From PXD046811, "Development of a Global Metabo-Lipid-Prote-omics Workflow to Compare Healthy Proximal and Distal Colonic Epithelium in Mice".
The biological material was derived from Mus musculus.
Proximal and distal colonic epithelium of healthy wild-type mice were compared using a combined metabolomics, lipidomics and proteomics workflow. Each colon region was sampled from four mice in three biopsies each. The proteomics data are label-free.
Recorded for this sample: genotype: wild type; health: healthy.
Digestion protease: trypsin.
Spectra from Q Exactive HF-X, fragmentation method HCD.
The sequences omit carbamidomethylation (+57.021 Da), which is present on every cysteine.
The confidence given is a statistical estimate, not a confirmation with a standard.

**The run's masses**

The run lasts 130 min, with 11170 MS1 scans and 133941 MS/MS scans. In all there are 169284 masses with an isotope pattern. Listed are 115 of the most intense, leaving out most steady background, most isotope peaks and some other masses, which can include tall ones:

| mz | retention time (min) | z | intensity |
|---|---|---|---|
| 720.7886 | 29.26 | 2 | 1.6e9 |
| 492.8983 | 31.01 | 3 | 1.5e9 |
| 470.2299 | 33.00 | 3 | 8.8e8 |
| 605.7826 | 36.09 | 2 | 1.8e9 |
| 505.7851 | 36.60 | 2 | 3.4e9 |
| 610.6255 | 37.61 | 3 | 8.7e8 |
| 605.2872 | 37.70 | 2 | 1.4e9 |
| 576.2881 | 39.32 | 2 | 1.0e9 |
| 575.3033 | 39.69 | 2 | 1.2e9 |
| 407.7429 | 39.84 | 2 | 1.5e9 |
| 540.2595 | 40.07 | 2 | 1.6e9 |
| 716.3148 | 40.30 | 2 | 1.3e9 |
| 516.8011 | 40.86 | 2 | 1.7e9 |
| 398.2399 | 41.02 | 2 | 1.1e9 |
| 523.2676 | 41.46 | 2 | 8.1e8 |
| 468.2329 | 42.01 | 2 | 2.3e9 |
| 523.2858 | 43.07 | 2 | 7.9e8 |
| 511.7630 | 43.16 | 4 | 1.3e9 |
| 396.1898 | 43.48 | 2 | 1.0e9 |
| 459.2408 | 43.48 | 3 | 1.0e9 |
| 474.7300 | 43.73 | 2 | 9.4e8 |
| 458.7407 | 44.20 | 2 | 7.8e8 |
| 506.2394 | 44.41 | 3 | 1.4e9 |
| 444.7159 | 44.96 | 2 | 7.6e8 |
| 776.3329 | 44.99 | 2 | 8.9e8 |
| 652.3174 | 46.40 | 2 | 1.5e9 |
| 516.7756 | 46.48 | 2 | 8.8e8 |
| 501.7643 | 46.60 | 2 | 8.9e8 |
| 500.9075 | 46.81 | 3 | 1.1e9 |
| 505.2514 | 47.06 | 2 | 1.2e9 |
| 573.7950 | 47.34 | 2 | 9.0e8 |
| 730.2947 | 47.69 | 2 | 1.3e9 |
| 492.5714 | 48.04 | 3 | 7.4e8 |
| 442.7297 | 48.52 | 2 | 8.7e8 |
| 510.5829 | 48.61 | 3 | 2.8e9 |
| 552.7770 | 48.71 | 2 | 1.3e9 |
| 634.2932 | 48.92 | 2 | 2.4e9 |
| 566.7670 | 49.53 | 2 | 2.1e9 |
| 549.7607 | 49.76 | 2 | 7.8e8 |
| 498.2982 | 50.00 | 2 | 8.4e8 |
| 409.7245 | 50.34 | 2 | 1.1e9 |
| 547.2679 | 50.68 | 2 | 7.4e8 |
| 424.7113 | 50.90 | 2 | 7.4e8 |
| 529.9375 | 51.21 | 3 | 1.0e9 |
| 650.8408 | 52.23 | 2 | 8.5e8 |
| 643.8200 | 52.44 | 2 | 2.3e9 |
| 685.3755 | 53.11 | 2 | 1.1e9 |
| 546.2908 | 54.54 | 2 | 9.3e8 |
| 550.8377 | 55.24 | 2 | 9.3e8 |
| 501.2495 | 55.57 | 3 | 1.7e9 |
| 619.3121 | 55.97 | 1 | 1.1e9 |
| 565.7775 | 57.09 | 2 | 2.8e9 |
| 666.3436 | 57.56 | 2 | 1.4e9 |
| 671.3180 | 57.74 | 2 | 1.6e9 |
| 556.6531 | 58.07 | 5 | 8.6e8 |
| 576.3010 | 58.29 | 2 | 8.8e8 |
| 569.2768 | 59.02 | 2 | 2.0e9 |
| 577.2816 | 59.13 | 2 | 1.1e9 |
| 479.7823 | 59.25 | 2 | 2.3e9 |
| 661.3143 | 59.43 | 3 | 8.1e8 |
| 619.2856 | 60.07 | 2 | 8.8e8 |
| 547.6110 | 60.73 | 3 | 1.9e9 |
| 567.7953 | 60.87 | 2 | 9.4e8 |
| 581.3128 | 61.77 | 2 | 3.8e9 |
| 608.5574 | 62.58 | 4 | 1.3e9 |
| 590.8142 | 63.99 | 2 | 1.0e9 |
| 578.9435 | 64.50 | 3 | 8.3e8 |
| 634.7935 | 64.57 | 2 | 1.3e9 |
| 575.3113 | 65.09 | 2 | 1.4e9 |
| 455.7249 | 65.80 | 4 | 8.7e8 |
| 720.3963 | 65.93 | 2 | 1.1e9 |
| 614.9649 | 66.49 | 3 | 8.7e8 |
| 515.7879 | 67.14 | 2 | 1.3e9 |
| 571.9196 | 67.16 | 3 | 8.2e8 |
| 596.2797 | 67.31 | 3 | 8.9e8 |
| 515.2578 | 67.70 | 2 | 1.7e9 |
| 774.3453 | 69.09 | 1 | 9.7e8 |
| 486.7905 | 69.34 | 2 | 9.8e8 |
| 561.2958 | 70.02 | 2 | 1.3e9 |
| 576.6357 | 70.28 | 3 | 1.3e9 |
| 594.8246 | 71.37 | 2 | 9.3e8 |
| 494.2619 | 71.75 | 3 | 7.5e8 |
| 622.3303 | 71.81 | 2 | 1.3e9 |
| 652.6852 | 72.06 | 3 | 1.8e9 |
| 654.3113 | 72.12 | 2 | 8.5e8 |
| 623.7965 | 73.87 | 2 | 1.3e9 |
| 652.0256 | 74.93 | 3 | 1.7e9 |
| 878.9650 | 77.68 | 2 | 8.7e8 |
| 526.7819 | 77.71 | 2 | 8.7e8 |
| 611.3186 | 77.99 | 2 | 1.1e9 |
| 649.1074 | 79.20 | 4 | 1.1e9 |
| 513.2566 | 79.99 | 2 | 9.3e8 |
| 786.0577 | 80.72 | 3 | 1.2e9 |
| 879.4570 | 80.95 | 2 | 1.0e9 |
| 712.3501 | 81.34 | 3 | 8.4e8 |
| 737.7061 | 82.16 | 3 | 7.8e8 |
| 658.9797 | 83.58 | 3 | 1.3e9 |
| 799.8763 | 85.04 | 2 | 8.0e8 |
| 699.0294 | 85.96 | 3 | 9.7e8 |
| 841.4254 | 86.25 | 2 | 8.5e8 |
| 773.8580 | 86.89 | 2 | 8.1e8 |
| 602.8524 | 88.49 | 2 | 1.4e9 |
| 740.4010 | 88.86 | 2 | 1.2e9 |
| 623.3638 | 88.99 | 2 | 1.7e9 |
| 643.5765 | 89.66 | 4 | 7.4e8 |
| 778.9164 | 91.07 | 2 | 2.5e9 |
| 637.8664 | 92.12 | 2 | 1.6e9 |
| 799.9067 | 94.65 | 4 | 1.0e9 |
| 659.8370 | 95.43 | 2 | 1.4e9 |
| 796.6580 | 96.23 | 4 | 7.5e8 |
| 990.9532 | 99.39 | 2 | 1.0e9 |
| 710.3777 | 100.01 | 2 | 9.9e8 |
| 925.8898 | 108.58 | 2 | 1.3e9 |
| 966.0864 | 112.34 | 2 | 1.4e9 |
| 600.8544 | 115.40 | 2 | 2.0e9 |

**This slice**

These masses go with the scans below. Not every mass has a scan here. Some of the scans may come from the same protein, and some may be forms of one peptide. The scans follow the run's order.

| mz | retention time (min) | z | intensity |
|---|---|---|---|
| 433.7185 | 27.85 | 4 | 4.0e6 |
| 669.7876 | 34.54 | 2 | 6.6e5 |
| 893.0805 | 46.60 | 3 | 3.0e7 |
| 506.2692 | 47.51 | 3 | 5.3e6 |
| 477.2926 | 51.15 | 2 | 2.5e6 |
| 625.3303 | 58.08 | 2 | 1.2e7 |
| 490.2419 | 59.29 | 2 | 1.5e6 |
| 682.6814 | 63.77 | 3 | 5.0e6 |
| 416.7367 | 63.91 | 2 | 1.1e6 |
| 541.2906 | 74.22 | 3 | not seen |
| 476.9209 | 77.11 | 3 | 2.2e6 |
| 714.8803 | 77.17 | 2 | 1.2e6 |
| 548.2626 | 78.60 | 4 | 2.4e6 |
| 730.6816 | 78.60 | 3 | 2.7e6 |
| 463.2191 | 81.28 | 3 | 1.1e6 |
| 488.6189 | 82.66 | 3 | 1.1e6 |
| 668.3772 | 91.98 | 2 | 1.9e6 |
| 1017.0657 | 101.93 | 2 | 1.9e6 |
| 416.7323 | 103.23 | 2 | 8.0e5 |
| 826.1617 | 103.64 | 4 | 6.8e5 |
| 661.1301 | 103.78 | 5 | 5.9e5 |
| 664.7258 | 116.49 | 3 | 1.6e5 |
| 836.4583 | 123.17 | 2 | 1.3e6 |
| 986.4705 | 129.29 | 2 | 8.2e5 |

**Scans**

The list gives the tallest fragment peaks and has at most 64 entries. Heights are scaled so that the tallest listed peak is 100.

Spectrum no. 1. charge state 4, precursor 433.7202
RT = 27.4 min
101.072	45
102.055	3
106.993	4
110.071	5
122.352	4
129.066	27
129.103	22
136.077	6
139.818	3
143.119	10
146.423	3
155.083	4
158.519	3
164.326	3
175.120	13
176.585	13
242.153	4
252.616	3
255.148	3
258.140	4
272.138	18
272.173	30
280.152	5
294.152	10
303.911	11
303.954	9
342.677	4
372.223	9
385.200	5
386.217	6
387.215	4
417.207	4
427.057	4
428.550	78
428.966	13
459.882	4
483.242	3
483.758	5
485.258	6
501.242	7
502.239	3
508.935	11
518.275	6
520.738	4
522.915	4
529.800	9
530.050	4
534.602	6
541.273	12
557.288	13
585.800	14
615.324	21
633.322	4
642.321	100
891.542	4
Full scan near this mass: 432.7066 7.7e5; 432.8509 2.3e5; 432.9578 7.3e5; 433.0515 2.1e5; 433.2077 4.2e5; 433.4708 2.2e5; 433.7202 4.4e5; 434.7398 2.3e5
Match: unknown

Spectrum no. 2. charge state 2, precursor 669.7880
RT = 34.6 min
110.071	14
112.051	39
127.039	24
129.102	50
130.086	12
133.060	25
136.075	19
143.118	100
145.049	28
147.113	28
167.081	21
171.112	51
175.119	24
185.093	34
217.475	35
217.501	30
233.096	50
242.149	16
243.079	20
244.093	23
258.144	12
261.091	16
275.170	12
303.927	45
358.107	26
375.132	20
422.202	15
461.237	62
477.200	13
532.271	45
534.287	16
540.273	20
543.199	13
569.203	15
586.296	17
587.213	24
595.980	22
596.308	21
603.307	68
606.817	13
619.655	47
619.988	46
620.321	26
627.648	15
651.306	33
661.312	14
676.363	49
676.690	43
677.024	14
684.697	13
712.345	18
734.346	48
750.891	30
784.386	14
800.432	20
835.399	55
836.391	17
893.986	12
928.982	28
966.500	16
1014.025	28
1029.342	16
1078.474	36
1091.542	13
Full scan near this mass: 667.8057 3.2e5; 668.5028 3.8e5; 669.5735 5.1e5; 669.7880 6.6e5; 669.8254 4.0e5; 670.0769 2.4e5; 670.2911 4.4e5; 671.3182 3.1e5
Match: EMGGEQSVQMSR 0.90
Source protein: Microtubule-actin cross-linking factor 1, isoforms 1/2/3/4 (Macf1, Q9QXZ0)
Ions assigned: y1 = 175.119, a2 = 233.096, b2-H2O = 243.079, b2 = 261.091, b4 = 375.132, y5 = 620.321, y7 = 835.399, y10 = 1078.474

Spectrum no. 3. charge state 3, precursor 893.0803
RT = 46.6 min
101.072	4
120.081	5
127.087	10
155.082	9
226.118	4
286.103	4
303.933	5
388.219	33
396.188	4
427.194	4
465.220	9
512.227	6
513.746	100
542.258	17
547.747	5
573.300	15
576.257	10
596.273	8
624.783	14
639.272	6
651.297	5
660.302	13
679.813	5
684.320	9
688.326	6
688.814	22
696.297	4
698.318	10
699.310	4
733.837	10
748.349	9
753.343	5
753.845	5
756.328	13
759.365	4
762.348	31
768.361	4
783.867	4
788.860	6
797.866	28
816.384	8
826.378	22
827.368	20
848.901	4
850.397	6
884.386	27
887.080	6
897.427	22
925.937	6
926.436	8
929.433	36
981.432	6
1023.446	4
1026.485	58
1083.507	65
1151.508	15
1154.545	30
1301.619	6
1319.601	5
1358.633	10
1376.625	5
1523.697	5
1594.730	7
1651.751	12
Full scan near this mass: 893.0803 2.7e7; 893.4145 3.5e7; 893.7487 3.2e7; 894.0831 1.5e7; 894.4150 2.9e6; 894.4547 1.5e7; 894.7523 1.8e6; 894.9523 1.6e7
Match: no reliable match

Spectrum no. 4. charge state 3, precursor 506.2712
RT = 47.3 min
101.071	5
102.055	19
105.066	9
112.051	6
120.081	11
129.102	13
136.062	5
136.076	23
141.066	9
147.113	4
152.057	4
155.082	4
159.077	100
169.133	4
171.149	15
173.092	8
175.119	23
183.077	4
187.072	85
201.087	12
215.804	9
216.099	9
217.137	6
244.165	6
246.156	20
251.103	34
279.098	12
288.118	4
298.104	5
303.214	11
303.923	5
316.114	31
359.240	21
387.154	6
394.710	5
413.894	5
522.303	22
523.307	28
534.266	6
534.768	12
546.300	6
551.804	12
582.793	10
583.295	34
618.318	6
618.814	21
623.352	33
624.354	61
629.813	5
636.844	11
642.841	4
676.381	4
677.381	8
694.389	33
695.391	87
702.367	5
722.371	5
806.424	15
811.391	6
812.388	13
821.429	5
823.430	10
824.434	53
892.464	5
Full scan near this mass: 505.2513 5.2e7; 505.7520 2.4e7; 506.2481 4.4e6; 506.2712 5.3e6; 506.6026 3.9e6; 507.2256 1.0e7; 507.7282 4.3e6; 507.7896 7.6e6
Match: SQQAPLAFQAGDKR 0.90
Source protein: Chondroitin sulfate proteoglycan 4 (Cspg4, Q8VHY0)
Ions assigned: imm. Q = 101.071, imm. F = 120.081, y1 = 175.119, b2 = 216.099, y2 = 303.214, y5 = 546.300, y10++ = 551.804, y12-NH3++ = 642.841, y7 = 821.429, y8 = 892.464
Likely interfering peptide: DAEATYLAR, charge 2, m/z 505.25; its peaks: b2 = 187.072, y2 = 246.156, b3 = 316.114, y3 = 359.240, b4 = 387.154, y4 = 522.303, y5 = 623.352, y6 = 694.389, y7 = 823.430

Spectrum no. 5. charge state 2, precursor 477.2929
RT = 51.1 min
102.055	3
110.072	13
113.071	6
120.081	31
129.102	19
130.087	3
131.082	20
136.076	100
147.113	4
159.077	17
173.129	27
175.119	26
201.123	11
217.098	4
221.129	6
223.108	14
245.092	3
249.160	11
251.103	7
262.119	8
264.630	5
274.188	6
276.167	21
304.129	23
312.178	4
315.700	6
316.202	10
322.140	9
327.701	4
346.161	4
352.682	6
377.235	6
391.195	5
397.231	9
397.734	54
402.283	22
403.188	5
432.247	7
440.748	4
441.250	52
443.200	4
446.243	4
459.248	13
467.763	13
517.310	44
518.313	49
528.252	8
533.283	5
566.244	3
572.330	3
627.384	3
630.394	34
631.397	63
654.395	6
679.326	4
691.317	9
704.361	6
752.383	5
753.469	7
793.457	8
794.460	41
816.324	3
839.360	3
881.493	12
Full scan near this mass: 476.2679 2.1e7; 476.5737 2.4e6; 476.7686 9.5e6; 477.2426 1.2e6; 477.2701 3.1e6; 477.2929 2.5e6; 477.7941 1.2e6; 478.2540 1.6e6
Match: TVVHLLSGK 0.90
Source protein: Treacle protein (Tcof1, O08784)
Ions assigned: imm. H = 110.072, y1-H2O = 129.102, y1-NH3 = 130.087, y1 = 147.113, a2 = 173.129, b2 = 201.123, y6++ = 327.701, y7++ = 377.235, y6 = 654.395, y7 = 753.469

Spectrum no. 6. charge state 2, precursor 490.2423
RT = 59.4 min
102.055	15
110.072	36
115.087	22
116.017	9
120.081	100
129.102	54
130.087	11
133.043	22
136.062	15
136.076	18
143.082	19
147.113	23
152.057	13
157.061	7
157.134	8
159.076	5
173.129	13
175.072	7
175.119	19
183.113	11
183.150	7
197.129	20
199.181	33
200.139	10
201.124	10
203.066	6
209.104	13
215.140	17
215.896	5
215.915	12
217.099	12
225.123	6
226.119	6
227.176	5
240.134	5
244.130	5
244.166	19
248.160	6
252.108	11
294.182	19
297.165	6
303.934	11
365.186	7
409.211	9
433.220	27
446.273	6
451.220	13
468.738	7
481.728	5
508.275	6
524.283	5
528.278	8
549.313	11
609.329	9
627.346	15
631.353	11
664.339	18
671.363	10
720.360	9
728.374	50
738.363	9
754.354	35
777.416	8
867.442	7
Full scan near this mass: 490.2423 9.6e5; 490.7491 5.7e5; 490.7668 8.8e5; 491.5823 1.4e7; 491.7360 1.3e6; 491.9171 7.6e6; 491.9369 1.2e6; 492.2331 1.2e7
Match: SDLDAISMK 0.90
Source protein: Microtubule-actin cross-linking factor 1, isoforms 1/2/3/4 (Macf1, Q9QXZ0)
Ions assigned: y1-H2O = 129.102, y1-NH3 = 130.087, y1 = 147.113, a2 = 175.072, b2 = 203.066, y3 = 365.186, parent-NH3++ = 481.728, y5 = 549.313, y6 = 664.339, y7 = 777.416

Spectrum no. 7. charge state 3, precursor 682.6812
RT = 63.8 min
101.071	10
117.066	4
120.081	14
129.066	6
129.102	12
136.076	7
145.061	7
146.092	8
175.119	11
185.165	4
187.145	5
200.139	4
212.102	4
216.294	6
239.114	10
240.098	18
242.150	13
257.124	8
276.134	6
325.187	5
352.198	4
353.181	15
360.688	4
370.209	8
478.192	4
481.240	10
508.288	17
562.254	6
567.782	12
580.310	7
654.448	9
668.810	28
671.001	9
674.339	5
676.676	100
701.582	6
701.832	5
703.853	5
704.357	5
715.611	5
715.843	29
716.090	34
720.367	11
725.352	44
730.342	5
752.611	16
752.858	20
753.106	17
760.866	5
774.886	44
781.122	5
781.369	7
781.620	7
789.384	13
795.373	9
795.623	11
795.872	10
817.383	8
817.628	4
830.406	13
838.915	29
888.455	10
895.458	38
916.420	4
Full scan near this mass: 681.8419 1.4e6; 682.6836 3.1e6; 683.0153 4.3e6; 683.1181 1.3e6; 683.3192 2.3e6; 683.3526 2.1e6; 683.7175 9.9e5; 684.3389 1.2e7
Match: QQLQVISDREEPDVAYR 0.99
Source protein: Chondroitin sulfate proteoglycan 4 (Cspg4, Q8VHY0)
Ions assigned: a1 = 101.071, imm. Y = 136.076, y1 = 175.119, b2-H2O = 239.114, b2-NH3 = 240.098, int. QL = 242.150, b2 = 257.124, b3-H2O = 352.198, b3-NH3 = 353.181, y6++ = 360.688, b3 = 370.209, b4-NH3 = 481.240, y4 = 508.288, y9++ = 567.782, b5-NH3 = 580.310, y11++ = 668.810, parent-H2O+++ = 676.676, b12-NH3++ = 703.853, b12-NH3++ isotope = 704.357, y6 = 720.367, y12++ = 725.352, b13-H2O++ = 760.866, y13++ = 774.886, y14-NH3++ = 830.406, y14++ = 838.915, y15++ = 895.458

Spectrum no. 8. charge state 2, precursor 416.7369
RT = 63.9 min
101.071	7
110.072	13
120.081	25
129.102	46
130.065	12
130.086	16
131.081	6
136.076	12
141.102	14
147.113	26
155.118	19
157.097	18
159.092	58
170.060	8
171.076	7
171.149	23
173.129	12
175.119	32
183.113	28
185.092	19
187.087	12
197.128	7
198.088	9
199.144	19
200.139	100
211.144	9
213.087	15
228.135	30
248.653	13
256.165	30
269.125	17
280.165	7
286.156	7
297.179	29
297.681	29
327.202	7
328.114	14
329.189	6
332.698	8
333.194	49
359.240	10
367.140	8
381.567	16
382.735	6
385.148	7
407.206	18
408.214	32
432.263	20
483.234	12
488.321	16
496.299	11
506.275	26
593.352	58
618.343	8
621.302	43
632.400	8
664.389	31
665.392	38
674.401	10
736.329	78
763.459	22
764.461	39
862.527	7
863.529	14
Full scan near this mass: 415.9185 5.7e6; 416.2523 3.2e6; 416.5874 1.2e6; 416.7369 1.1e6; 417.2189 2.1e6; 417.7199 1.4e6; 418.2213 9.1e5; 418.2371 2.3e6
Match: ASWTLVR 0.90
Source protein: BCAS3 microtubule associated cell migration factor (Bcas3, Q8CCN5)
Ions assigned: a2 = 131.081, imm. W = 159.092, y1 = 175.119, y5-NH3++ = 329.189, y4 = 488.321, y5 = 674.401
Likely interfering peptide: NLGVVVAPHALR, charge 3, m/z 415.92; its peaks: b2 = 228.135, y3 = 359.240, y4 = 496.299, y5 = 593.352, y6 = 664.389, y7 = 763.459, y8 = 862.527

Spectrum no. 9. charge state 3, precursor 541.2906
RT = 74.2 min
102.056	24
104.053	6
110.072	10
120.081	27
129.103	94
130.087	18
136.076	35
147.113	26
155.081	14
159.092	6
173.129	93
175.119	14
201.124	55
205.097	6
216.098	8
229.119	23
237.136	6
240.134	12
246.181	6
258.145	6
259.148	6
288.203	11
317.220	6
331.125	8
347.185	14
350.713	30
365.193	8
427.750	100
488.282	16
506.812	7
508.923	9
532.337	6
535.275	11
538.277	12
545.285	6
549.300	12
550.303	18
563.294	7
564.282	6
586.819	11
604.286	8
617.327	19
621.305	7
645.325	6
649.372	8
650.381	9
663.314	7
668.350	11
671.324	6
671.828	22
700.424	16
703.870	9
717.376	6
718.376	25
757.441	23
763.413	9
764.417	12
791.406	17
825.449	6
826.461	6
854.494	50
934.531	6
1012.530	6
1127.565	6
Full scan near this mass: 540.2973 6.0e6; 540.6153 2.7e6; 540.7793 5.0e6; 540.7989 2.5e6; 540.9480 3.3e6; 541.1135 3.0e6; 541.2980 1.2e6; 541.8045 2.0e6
Match: HVQPTLDLTEAELR 0.90
Source protein: Chondroitin sulfate proteoglycan 4 (Cspg4, Q8VHY0)
Ions assigned: imm. E = 102.056, imm. H = 110.072, y1 = 175.119, b2 = 237.136, y2 = 288.203, b3-H2O = 347.185, b3 = 365.193, y4 = 488.282, b5-H2O = 545.285, b5 = 563.294, y5 = 617.327, y6 = 718.376, a7 = 763.413, b7 = 791.406

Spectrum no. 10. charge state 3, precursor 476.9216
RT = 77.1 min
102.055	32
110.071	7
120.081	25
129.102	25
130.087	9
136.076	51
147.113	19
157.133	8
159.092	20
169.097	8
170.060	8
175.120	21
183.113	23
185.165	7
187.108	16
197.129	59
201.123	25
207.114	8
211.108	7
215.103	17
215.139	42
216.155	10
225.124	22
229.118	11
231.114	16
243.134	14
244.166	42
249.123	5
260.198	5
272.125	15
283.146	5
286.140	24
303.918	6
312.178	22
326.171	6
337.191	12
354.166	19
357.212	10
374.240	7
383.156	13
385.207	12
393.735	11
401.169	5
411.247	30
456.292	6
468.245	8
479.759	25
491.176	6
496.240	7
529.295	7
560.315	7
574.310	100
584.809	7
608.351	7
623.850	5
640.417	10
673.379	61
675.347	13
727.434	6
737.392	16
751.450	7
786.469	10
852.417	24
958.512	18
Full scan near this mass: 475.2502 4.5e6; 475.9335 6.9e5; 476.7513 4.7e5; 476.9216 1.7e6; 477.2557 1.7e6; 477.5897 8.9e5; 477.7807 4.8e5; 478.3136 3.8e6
Match: ELEVGDIVYVHR 0.99
Source protein: Chondroitin sulfate proteoglycan 4 (Cspg4, Q8VHY0)
Ions assigned: a1 = 102.055, imm. H = 110.071, imm. Y = 136.076, y1 = 175.120, int. EV-CO = 201.123, int. EV-H2O = 211.108, a2 = 215.139, b2-H2O = 225.124, int. EV = 229.118, b2 = 243.134, int. VGD = 272.125, int. EVG = 286.140, y2 = 312.178, y5++ = 337.191, b3-H2O = 354.166, int. VGDI = 385.207, y6++ = 393.735, int. EVGD = 401.169, y3 = 411.247, y8++ = 479.759, y9++ = 529.295, y4 = 574.310, y10-H2O++ = 584.809, y5 = 673.379, y6 = 786.469, y8 = 958.512

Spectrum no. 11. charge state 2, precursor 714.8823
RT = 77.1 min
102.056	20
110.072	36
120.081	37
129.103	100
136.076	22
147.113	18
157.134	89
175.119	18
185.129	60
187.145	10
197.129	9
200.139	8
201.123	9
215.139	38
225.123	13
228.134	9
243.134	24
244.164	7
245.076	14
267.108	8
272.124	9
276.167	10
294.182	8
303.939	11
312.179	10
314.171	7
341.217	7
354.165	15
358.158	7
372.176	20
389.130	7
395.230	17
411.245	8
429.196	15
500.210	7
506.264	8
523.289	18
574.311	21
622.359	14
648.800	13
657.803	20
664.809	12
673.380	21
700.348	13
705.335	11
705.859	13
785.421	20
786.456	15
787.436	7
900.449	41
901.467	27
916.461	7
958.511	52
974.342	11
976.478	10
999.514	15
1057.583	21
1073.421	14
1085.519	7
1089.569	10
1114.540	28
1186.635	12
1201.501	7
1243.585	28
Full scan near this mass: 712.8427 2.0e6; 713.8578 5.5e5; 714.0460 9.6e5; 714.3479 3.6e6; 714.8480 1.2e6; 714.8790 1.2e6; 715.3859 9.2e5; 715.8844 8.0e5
The same neutral mass as scan 10, in a different charge state and at about the same time. Recurring here: that scan's b2, y1, y2, y3, y4, y5, y6 and y8.
Match: ELEVGDIVYVHR 0.90
Source protein: Chondroitin sulfate proteoglycan 4 (Cspg4, Q8VHY0)
Ions assigned: a1 = 102.056, imm. H = 110.072, imm. Y = 136.076, y1 = 175.119, a2 = 215.139, b2-H2O = 225.123, b2 = 243.134, int. VGD = 272.124, y2 = 312.179, b3-H2O = 354.165, b3 = 372.176, y3 = 411.245, y4 = 574.311, y5 = 673.380, y6 = 786.456, y8 = 958.511, y9 = 1057.583, y10 = 1186.635

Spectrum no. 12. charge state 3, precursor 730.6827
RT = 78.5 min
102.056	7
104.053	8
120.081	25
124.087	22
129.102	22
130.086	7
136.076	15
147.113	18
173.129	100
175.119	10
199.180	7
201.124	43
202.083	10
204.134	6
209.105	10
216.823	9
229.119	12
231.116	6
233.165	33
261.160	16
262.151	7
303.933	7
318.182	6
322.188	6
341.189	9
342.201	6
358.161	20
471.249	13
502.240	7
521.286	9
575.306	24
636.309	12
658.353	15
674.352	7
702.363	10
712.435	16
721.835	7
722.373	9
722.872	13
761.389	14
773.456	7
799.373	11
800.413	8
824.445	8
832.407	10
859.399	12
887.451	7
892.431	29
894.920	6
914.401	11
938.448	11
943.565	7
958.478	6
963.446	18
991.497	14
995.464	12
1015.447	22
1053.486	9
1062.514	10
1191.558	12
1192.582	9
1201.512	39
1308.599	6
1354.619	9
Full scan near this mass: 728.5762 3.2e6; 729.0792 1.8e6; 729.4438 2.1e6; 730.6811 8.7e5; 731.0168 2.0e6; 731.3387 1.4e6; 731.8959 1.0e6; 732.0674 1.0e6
Match: SLNSASYLYEVMEQPHHGK 0.99
Source protein: Chondroitin sulfate proteoglycan 4 (Cspg4, Q8VHY0)
Ions assigned: imm. E = 102.056, imm. M = 104.053, y1-H2O = 129.102, y1-NH3 = 130.086, imm. Y = 136.076, y1 = 147.113, a2 = 173.129, b2 = 201.124, y2 = 204.134, y4-NH3++ = 231.116, y5 = 575.306, y7 = 832.407, y14++ = 859.399, y15++ = 894.920, y16++ = 938.448, y8 = 963.446, y17++ = 995.464, y9 = 1062.514, y10 = 1191.558, y11 = 1354.619
Likely interfering peptide: DIELVMSQANVSR, charge 2, m/z 731.37; its peaks: y1 = 175.119, b2 = 229.119, y2 = 262.151, b3 = 358.161, b4 = 471.249, y7 = 761.389, y8 = 892.431, y9 = 991.497

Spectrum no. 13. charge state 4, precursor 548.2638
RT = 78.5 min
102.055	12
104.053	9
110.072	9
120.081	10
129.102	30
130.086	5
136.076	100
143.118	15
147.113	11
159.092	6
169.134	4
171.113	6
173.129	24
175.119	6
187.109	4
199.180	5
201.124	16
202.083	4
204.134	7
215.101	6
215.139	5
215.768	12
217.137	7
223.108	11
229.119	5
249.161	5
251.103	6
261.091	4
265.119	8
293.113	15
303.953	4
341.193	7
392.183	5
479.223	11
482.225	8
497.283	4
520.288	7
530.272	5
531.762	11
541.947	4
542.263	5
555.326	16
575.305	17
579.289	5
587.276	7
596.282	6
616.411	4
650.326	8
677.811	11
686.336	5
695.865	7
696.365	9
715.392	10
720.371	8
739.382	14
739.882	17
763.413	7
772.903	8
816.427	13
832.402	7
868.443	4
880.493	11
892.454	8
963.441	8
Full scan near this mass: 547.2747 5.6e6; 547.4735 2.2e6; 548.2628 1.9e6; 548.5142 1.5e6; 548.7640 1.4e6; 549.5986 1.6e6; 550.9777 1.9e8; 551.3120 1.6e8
The same neutral mass as scan 12, in a different charge state and at about the same time. The peaks in common include scan 12's b2, y1, y2, y5, y7 and y8.
Match: SLNSASYLYEVMEQPHHGK 0.99
Source protein: Chondroitin sulfate proteoglycan 4 (Cspg4, Q8VHY0)
Ions assigned: imm. E = 102.055, imm. M = 104.053, imm. H = 110.072, y1-H2O = 129.102, y1-NH3 = 130.086, imm. Y = 136.076, y1 = 147.113, a2 = 173.129, y2-NH3 = 187.109, b2 = 201.124, int. NS = 202.083, y2 = 204.134, int. SY-CO = 223.108, int. EV = 229.119, int. SY = 251.103, int. ME = 261.091, int. YE-CO = 265.119, int. YE = 293.113, y3 = 341.193, int. YEV = 392.183, y8++ = 482.225, y9++ = 531.762, b6-H2O = 542.263, y5 = 575.305, y10-H2O++ = 587.276, y10++ = 596.282, y11++ = 677.811, y6-NH3 = 686.336, y7 = 832.402, y8 = 963.441
Likely interfering peptide: RVVAEPVELAQEFR, charge 3, m/z 548.30; its peaks: y1 = 175.119, b5 = 555.326, y4 = 579.289, y5 = 650.326, y6 = 763.413, b8 = 880.493, y7 = 892.454

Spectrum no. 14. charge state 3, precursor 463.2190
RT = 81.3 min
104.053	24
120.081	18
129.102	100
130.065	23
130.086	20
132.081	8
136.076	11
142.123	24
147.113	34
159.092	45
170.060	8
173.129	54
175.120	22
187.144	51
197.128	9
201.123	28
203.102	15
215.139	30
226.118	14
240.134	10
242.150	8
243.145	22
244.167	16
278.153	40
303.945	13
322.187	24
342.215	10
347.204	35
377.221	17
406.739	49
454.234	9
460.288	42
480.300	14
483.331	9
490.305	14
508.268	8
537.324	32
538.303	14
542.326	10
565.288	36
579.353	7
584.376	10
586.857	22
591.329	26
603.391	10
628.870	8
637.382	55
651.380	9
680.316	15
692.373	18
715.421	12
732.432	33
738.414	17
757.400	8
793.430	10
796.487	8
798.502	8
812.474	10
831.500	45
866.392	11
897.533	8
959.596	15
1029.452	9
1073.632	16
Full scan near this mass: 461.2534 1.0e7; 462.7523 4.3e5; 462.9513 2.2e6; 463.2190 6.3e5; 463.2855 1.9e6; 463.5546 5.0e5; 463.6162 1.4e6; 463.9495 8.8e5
Match: TEKYWDGWFR 0.99
Source protein: Protein phosphatase methylesterase 1 (Ppme1, Q8BVQ5)
Ions assigned: imm. F = 120.081, imm. Y = 136.076, imm. W = 159.092, y1 = 175.120, a2 = 203.102, y2 = 322.187, y3 = 508.268, y4 = 565.288, y5 = 680.316, y6 = 866.392, y7 = 1029.452
Likely interfering peptide: LKGAILTTMLATR, charge 3, m/z 463.62; its peaks: y3 = 347.204, y4 = 460.288, b5 = 483.331, y5 = 591.329, y6 = 692.373

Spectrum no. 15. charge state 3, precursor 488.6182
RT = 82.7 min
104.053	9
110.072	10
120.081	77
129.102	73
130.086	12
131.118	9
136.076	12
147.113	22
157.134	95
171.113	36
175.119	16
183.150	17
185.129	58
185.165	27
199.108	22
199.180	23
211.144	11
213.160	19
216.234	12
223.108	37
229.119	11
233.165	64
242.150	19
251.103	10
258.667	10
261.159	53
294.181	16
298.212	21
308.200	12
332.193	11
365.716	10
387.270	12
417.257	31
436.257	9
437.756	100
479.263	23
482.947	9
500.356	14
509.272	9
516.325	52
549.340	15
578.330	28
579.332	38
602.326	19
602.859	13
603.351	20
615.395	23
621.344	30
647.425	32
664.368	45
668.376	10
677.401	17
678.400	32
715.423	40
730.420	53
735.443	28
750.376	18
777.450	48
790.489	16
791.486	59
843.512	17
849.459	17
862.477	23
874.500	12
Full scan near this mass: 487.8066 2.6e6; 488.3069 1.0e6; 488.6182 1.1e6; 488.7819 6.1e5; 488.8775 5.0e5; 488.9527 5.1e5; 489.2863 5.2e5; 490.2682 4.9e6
Match: KMFTLLDVVNRK 0.99
Source protein: Chondroitin sulfate proteoglycan 4 (Cspg4, Q8VHY0)
Ions assigned: imm. M = 104.053, imm. F = 120.081, y1-H2O = 129.102, y1-NH3 = 130.086, y1 = 147.113, y4++ = 258.667, y5++ = 308.200, y6++ = 365.716, y3 = 417.257, parent-NH3+++ = 482.947, y4 = 516.325, y10++ = 602.859, y5 = 615.395, b5 = 621.344, y11++ = 668.376, y6 = 730.420, y7 = 843.512, b7 = 849.459
Likely interfering peptide: AILVVFANK, charge 2, m/z 487.81; its peaks: b2 = 185.129, b3 = 298.212, y3 = 332.193, y4 = 479.263, y5 = 578.330, y6 = 677.401, y7 = 790.489

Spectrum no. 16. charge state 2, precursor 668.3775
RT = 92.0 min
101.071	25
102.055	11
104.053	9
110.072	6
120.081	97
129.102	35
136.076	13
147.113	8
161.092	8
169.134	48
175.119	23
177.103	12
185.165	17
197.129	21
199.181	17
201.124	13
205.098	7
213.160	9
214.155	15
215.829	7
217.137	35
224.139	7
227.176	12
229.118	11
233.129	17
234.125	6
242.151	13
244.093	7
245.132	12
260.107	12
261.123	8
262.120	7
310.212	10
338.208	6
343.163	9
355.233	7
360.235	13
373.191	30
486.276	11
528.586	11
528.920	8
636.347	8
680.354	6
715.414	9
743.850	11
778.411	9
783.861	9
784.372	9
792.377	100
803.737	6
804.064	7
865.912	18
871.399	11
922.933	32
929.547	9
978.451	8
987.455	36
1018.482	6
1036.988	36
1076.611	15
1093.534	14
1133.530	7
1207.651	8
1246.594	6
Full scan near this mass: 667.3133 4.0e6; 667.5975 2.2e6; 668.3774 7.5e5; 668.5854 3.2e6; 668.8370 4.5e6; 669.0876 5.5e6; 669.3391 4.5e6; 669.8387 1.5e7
Match: KMFTLLDVVNR 0.99
Source protein: Chondroitin sulfate proteoglycan 4 (Cspg4, Q8VHY0)
Ions assigned: imm. M = 104.053, imm. F = 120.081, y1 = 175.119, y6 = 715.414, y8 = 929.547, y9 = 1076.611, y10 = 1207.651
Likely interfering peptide: LMQLIVENFPSYRDEAEFEGKR, charge 4, m/z 668.59; its peaks: b2 = 245.132, y3 = 360.235, b3 = 373.191, b4 = 486.276, y5 = 636.347

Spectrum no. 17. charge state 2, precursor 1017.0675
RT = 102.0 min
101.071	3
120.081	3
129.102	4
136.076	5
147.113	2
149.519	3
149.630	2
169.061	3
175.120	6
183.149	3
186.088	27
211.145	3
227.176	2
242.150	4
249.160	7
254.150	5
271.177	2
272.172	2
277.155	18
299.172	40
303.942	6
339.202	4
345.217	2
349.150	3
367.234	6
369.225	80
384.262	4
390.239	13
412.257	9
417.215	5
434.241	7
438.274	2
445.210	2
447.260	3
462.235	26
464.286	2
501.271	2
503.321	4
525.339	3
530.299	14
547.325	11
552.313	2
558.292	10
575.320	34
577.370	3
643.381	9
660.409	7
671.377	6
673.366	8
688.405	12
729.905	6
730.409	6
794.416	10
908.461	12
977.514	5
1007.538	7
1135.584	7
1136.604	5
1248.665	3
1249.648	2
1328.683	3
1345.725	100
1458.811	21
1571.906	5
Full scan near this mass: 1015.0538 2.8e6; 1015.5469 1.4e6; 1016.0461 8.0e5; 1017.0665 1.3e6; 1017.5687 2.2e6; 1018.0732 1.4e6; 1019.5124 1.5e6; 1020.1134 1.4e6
Match: GQIYILPIQVNPVNDPPR 0.99
Source protein: Chondroitin sulfate proteoglycan 4 (Cspg4, Q8VHY0)
Ions assigned: imm. Q = 101.071, imm. Y = 136.076, b2-NH3 = 169.061, y1 = 175.120, int. LP-CO = 183.149, b2 = 186.088, int. LP = 211.145, int. IL = 227.176, int. QI = 242.150, int. IY-CO = 249.160, a3 = 271.177, y2 = 272.172, int. IY = 277.155, b3 = 299.172, int. PIQ = 339.202, y3 = 369.225, int. IYI = 390.239, a4 = 434.241, int. PIQV = 438.274, b4-NH3 = 445.210, b4 = 462.235, int. IYIL = 503.321, a5 = 547.325, int. PIQVN = 552.313, b5-NH3 = 558.292, b5 = 575.320, a6 = 660.409, b6-NH3 = 671.377, y12++ = 673.366, b6 = 688.405, y13++ = 729.905, y13++ isotope = 730.409, y7 = 794.416, y8 = 908.461, y9 = 1007.538, y10 = 1135.584, y11 = 1248.665, y12 = 1345.725, y13 = 1458.811, y14 = 1571.906

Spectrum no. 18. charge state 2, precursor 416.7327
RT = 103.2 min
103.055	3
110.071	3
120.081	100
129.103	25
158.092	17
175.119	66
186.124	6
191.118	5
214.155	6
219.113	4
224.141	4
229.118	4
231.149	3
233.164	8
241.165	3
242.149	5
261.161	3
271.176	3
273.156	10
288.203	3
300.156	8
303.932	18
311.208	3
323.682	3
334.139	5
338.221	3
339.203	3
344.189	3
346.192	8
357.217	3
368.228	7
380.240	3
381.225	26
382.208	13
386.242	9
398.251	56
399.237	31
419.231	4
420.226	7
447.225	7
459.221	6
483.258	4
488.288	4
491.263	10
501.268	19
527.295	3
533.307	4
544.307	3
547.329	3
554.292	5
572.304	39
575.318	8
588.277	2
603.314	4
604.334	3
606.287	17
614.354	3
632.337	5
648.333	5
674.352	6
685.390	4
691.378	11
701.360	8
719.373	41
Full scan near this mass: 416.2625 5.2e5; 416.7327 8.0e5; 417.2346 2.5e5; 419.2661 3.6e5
Match: LDKGSAGGK 0.90
Source protein: Treacle protein (Tcof1, O08784)
Ions assigned: y1-H2O = 129.103, y2-H2O = 186.124, b2 = 229.118, y3 = 261.161, b3-H2O = 339.203, b3 = 357.217, y5 = 419.231, y6-NH3 = 459.221, b5-H2O = 483.258, b5 = 501.268, a6 = 544.307, b6-H2O = 554.292, b6 = 572.304, y7 = 604.334, y8-H2O = 701.360, y8 = 719.373

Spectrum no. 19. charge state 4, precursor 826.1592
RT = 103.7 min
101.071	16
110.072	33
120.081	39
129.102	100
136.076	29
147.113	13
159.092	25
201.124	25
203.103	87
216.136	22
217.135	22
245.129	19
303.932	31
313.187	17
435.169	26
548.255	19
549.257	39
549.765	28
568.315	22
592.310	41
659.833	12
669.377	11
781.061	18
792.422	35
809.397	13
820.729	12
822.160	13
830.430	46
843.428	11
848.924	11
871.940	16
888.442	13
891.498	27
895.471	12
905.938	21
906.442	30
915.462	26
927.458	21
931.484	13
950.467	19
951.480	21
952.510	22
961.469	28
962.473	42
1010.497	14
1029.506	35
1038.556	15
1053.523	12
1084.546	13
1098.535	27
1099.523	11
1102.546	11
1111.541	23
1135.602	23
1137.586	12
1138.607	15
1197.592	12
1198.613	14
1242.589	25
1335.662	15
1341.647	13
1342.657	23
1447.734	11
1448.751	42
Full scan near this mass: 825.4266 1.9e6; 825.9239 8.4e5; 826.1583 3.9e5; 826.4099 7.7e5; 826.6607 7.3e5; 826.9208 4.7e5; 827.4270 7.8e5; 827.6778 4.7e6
Match: SKGYGFVSFYNKLDAENAIVHMGGQWLGGR 0.90
Source protein: Nucleolysin TIAR (Tial1, P70318)
Ions assigned: imm. Q = 101.071, imm. H = 110.072, imm. F = 120.081, imm. Y = 136.076, imm. W = 159.092, b2 = 216.136, y10++ = 549.765, b21+++ = 781.061, b8-NH3 = 809.397, y8 = 830.430, y17++ = 905.938, y17++ isotope = 906.442, y9 = 961.469, y18++ = 962.473, y27+++ = 1010.497, y28+++ = 1029.506, y10 = 1098.535, b20++ = 1102.546, y11 = 1197.592

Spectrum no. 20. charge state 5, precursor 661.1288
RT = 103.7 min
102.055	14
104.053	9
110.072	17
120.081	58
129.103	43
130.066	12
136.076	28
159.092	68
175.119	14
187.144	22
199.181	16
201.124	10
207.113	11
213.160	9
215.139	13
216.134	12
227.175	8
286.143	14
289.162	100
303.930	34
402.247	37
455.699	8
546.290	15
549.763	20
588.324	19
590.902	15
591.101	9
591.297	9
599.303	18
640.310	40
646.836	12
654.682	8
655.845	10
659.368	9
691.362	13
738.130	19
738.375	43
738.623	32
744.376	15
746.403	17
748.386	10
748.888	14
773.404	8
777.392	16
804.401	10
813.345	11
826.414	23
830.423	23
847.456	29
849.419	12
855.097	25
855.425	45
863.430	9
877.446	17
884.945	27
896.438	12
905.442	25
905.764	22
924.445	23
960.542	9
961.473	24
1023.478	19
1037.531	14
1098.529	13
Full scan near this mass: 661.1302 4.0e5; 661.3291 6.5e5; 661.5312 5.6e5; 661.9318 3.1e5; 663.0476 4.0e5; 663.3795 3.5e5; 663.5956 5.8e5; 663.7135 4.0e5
Same neutral mass as scan 19, at another charge and at about the same time. Shared peaks include that scan's b2, y8, y9, y10 and y10++.
Match: SKGYGFVSFYNKLDAENAIVHMGGQWLGGR 0.99
Source protein: Nucleolysin TIAR (Tial1, P70318)
Ions assigned: imm. E = 102.055, imm. M = 104.053, imm. H = 110.072, imm. F = 120.081, imm. Y = 136.076, imm. W = 159.092, y1 = 175.119, int. IV = 213.160, b2 = 216.134, y3 = 289.162, y4 = 402.247, y10++ = 549.763, y5 = 588.324, y11++ = 599.303, b6 = 640.310, y12++ = 655.845, y13++ = 691.362, y14++ = 748.386, y14++ isotope = 748.888, y7 = 773.404, y15-NH3++ = 804.401, b8 = 826.414, y8 = 830.423, y23+++ = 855.097, y23+++ isotope = 855.425, b25+++ = 905.442, y9 = 961.473, y10 = 1098.529

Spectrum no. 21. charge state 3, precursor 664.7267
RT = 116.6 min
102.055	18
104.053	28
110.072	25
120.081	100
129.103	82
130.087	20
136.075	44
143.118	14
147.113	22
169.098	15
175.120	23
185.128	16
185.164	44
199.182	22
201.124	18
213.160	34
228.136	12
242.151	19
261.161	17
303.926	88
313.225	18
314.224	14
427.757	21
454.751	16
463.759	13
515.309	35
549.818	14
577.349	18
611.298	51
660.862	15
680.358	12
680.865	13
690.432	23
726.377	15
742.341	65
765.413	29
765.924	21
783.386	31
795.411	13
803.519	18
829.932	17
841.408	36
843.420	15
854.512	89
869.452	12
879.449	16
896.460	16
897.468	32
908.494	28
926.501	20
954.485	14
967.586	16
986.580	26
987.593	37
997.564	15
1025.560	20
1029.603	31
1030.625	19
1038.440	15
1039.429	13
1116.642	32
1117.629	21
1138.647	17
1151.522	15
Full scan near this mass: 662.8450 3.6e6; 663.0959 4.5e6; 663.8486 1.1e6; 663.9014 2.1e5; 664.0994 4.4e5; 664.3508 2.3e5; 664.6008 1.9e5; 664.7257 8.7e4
Match: LRQDAAALSVLPALLDAVR 0.90
Source protein: Cardiotrophin-1 (Ctf1, Q60753)
Ions assigned: y1 = 175.120, y8++ = 427.757, b9-H2O++ = 454.751, b9++ = 463.759, y11++ = 577.349, b7 = 726.377, y8 = 854.512, b9-H2O = 908.494, b9 = 926.501, y9 = 967.586, b10 = 1025.560, b11 = 1138.647

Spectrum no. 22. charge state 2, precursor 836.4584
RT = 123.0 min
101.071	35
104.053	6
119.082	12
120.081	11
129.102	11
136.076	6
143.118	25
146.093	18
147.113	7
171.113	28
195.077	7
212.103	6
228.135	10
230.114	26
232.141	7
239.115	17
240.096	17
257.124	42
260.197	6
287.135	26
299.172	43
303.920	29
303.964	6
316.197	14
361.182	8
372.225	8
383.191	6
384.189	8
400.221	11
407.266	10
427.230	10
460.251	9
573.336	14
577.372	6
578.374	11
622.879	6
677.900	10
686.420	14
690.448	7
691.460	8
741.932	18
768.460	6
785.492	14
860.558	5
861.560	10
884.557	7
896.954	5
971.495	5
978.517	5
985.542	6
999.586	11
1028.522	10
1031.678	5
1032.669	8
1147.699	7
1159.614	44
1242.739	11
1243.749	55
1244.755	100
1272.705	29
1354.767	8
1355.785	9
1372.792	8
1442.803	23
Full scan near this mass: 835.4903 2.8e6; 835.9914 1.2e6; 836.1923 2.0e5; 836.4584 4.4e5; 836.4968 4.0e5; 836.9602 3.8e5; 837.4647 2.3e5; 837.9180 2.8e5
Match: TQGLLCDVVILVEGR 0.99
Source protein: Zinc finger and BTB domain-containing protein 7A (Zbtb7a, O88939)
Ions assigned: imm. Q = 101.071, b2-H2O = 212.103, b2 = 230.114, y2 = 232.141, b3 = 287.135, y3 = 361.182, a4 = 372.225, b4-NH3 = 383.191, b4 = 400.221, y4 = 460.251, y5 = 573.336, y6 = 686.420, y7-NH3 = 768.460, y7 = 785.492, y8 = 884.557, y9 = 999.586, y10 = 1159.614, y11 = 1272.705, y13 = 1442.803
Likely interfering peptide: AVQQPDGLAVLGIFLK, charge 2, m/z 834.99; its peaks: y1 = 147.113, b2 = 171.113, y2 = 260.197, b3 = 299.172, y3 = 407.266, b4 = 427.230, y5 = 577.372, y8 = 860.558

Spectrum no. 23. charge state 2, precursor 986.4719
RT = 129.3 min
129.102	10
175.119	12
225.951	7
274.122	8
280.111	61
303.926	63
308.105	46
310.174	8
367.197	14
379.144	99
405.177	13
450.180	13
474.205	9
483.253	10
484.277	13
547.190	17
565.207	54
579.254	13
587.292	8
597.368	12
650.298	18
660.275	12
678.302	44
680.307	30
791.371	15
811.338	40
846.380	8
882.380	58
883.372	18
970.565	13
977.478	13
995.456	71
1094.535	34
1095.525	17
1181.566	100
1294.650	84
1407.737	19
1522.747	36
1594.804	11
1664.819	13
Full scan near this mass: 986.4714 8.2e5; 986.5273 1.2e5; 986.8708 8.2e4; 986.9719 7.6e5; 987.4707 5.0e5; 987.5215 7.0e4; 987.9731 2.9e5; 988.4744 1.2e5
Match: CFAADIISVLAMTMSGER 0.99
Source protein: 26S proteasome non-ATPase regulatory subunit 2 (Psmd2, Q8VDM4)
Ions assigned: y1 = 175.119, a2 = 280.111, b2 = 308.105, b3 = 379.144, int. FAAD = 405.177, b4 = 450.180, b5-H2O = 547.190, b5 = 565.207, y5 = 579.254, a6 = 650.298, b6-H2O = 660.275, b6 = 678.302, y6 = 680.307, b7 = 791.371, y7 = 811.338, y8 = 882.380, b9 = 977.478, y9 = 995.456, y10 = 1094.535, y11 = 1181.566, y12 = 1294.650, y13 = 1407.737, y14 = 1522.747, y16 = 1664.819

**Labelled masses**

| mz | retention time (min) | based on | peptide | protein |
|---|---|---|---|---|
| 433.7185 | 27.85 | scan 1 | unknown | - |
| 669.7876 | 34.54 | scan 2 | EMGGEQSVQMSR | Macf1 |
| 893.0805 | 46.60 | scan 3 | unknown | - |
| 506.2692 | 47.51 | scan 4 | SQQAPLAFQAGDKR | Cspg4 |
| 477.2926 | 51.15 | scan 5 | TVVHLLSGK | Tcof1 |
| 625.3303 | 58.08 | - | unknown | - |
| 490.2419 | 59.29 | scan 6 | SDLDAISMK | Macf1 |
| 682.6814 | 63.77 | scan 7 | QQLQVISDREEPDVAYR | Cspg4 |
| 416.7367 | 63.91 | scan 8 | ASWTLVR | Bcas3 |
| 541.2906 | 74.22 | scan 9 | HVQPTLDLTEAELR | Cspg4 |
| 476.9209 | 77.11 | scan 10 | ELEVGDIVYVHR | Cspg4 |
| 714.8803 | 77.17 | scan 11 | ELEVGDIVYVHR | Cspg4 |
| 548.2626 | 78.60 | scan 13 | SLNSASYLYEVMEQPHHGK | Cspg4 |
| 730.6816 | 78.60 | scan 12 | SLNSASYLYEVMEQPHHGK | Cspg4 |
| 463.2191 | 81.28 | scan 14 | TEKYWDGWFR | Ppme1 |
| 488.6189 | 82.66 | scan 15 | KMFTLLDVVNRK | Cspg4 |
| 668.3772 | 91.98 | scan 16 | KMFTLLDVVNR | Cspg4 |
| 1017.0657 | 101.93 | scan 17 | GQIYILPIQVNPVNDPPR | Cspg4 |
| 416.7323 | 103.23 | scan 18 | LDKGSAGGK | Tcof1 |
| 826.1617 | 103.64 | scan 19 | SKGYGFVSFYNKLDAENAIVHMGGQWLGGR | Tial1 |
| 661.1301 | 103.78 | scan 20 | SKGYGFVSFYNKLDAENAIVHMGGQWLGGR | Tial1 |
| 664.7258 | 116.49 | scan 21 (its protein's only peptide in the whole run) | LRQDAAALSVLPALLDAVR | Ctf1 (rests on one peptide) |
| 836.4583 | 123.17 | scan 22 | TQGLLCDVVILVEGR | Zbtb7a |
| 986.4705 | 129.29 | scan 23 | CFAADIISVLAMTMSGER | Psmd2 |

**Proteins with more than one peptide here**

- Scans 2 and 6: 2 peptides of Microtubule-actin cross-linking factor 1, isoforms 1/2/3/4 (Macf1, Q9QXZ0). These scans cover residues 1106-1114 and 2951-2962 of its 7354 residues.
- Scans 4, 7, 9, 10, 11, 12, 13, 15, 16 and 17: 8 peptides of Chondroitin sulfate proteoglycan 4 (Cspg4, Q8VHY0). These scans cover residues 235-248, 452-465, 493-504, 538-555, 621-632, 931-949 and 1969-1985 of its 2327 residues.
- Scans 5 and 18: 2 peptides of Treacle protein (Tcof1, O08784). These scans cover residues 145-153 and 1230-1238 of its 1320 residues.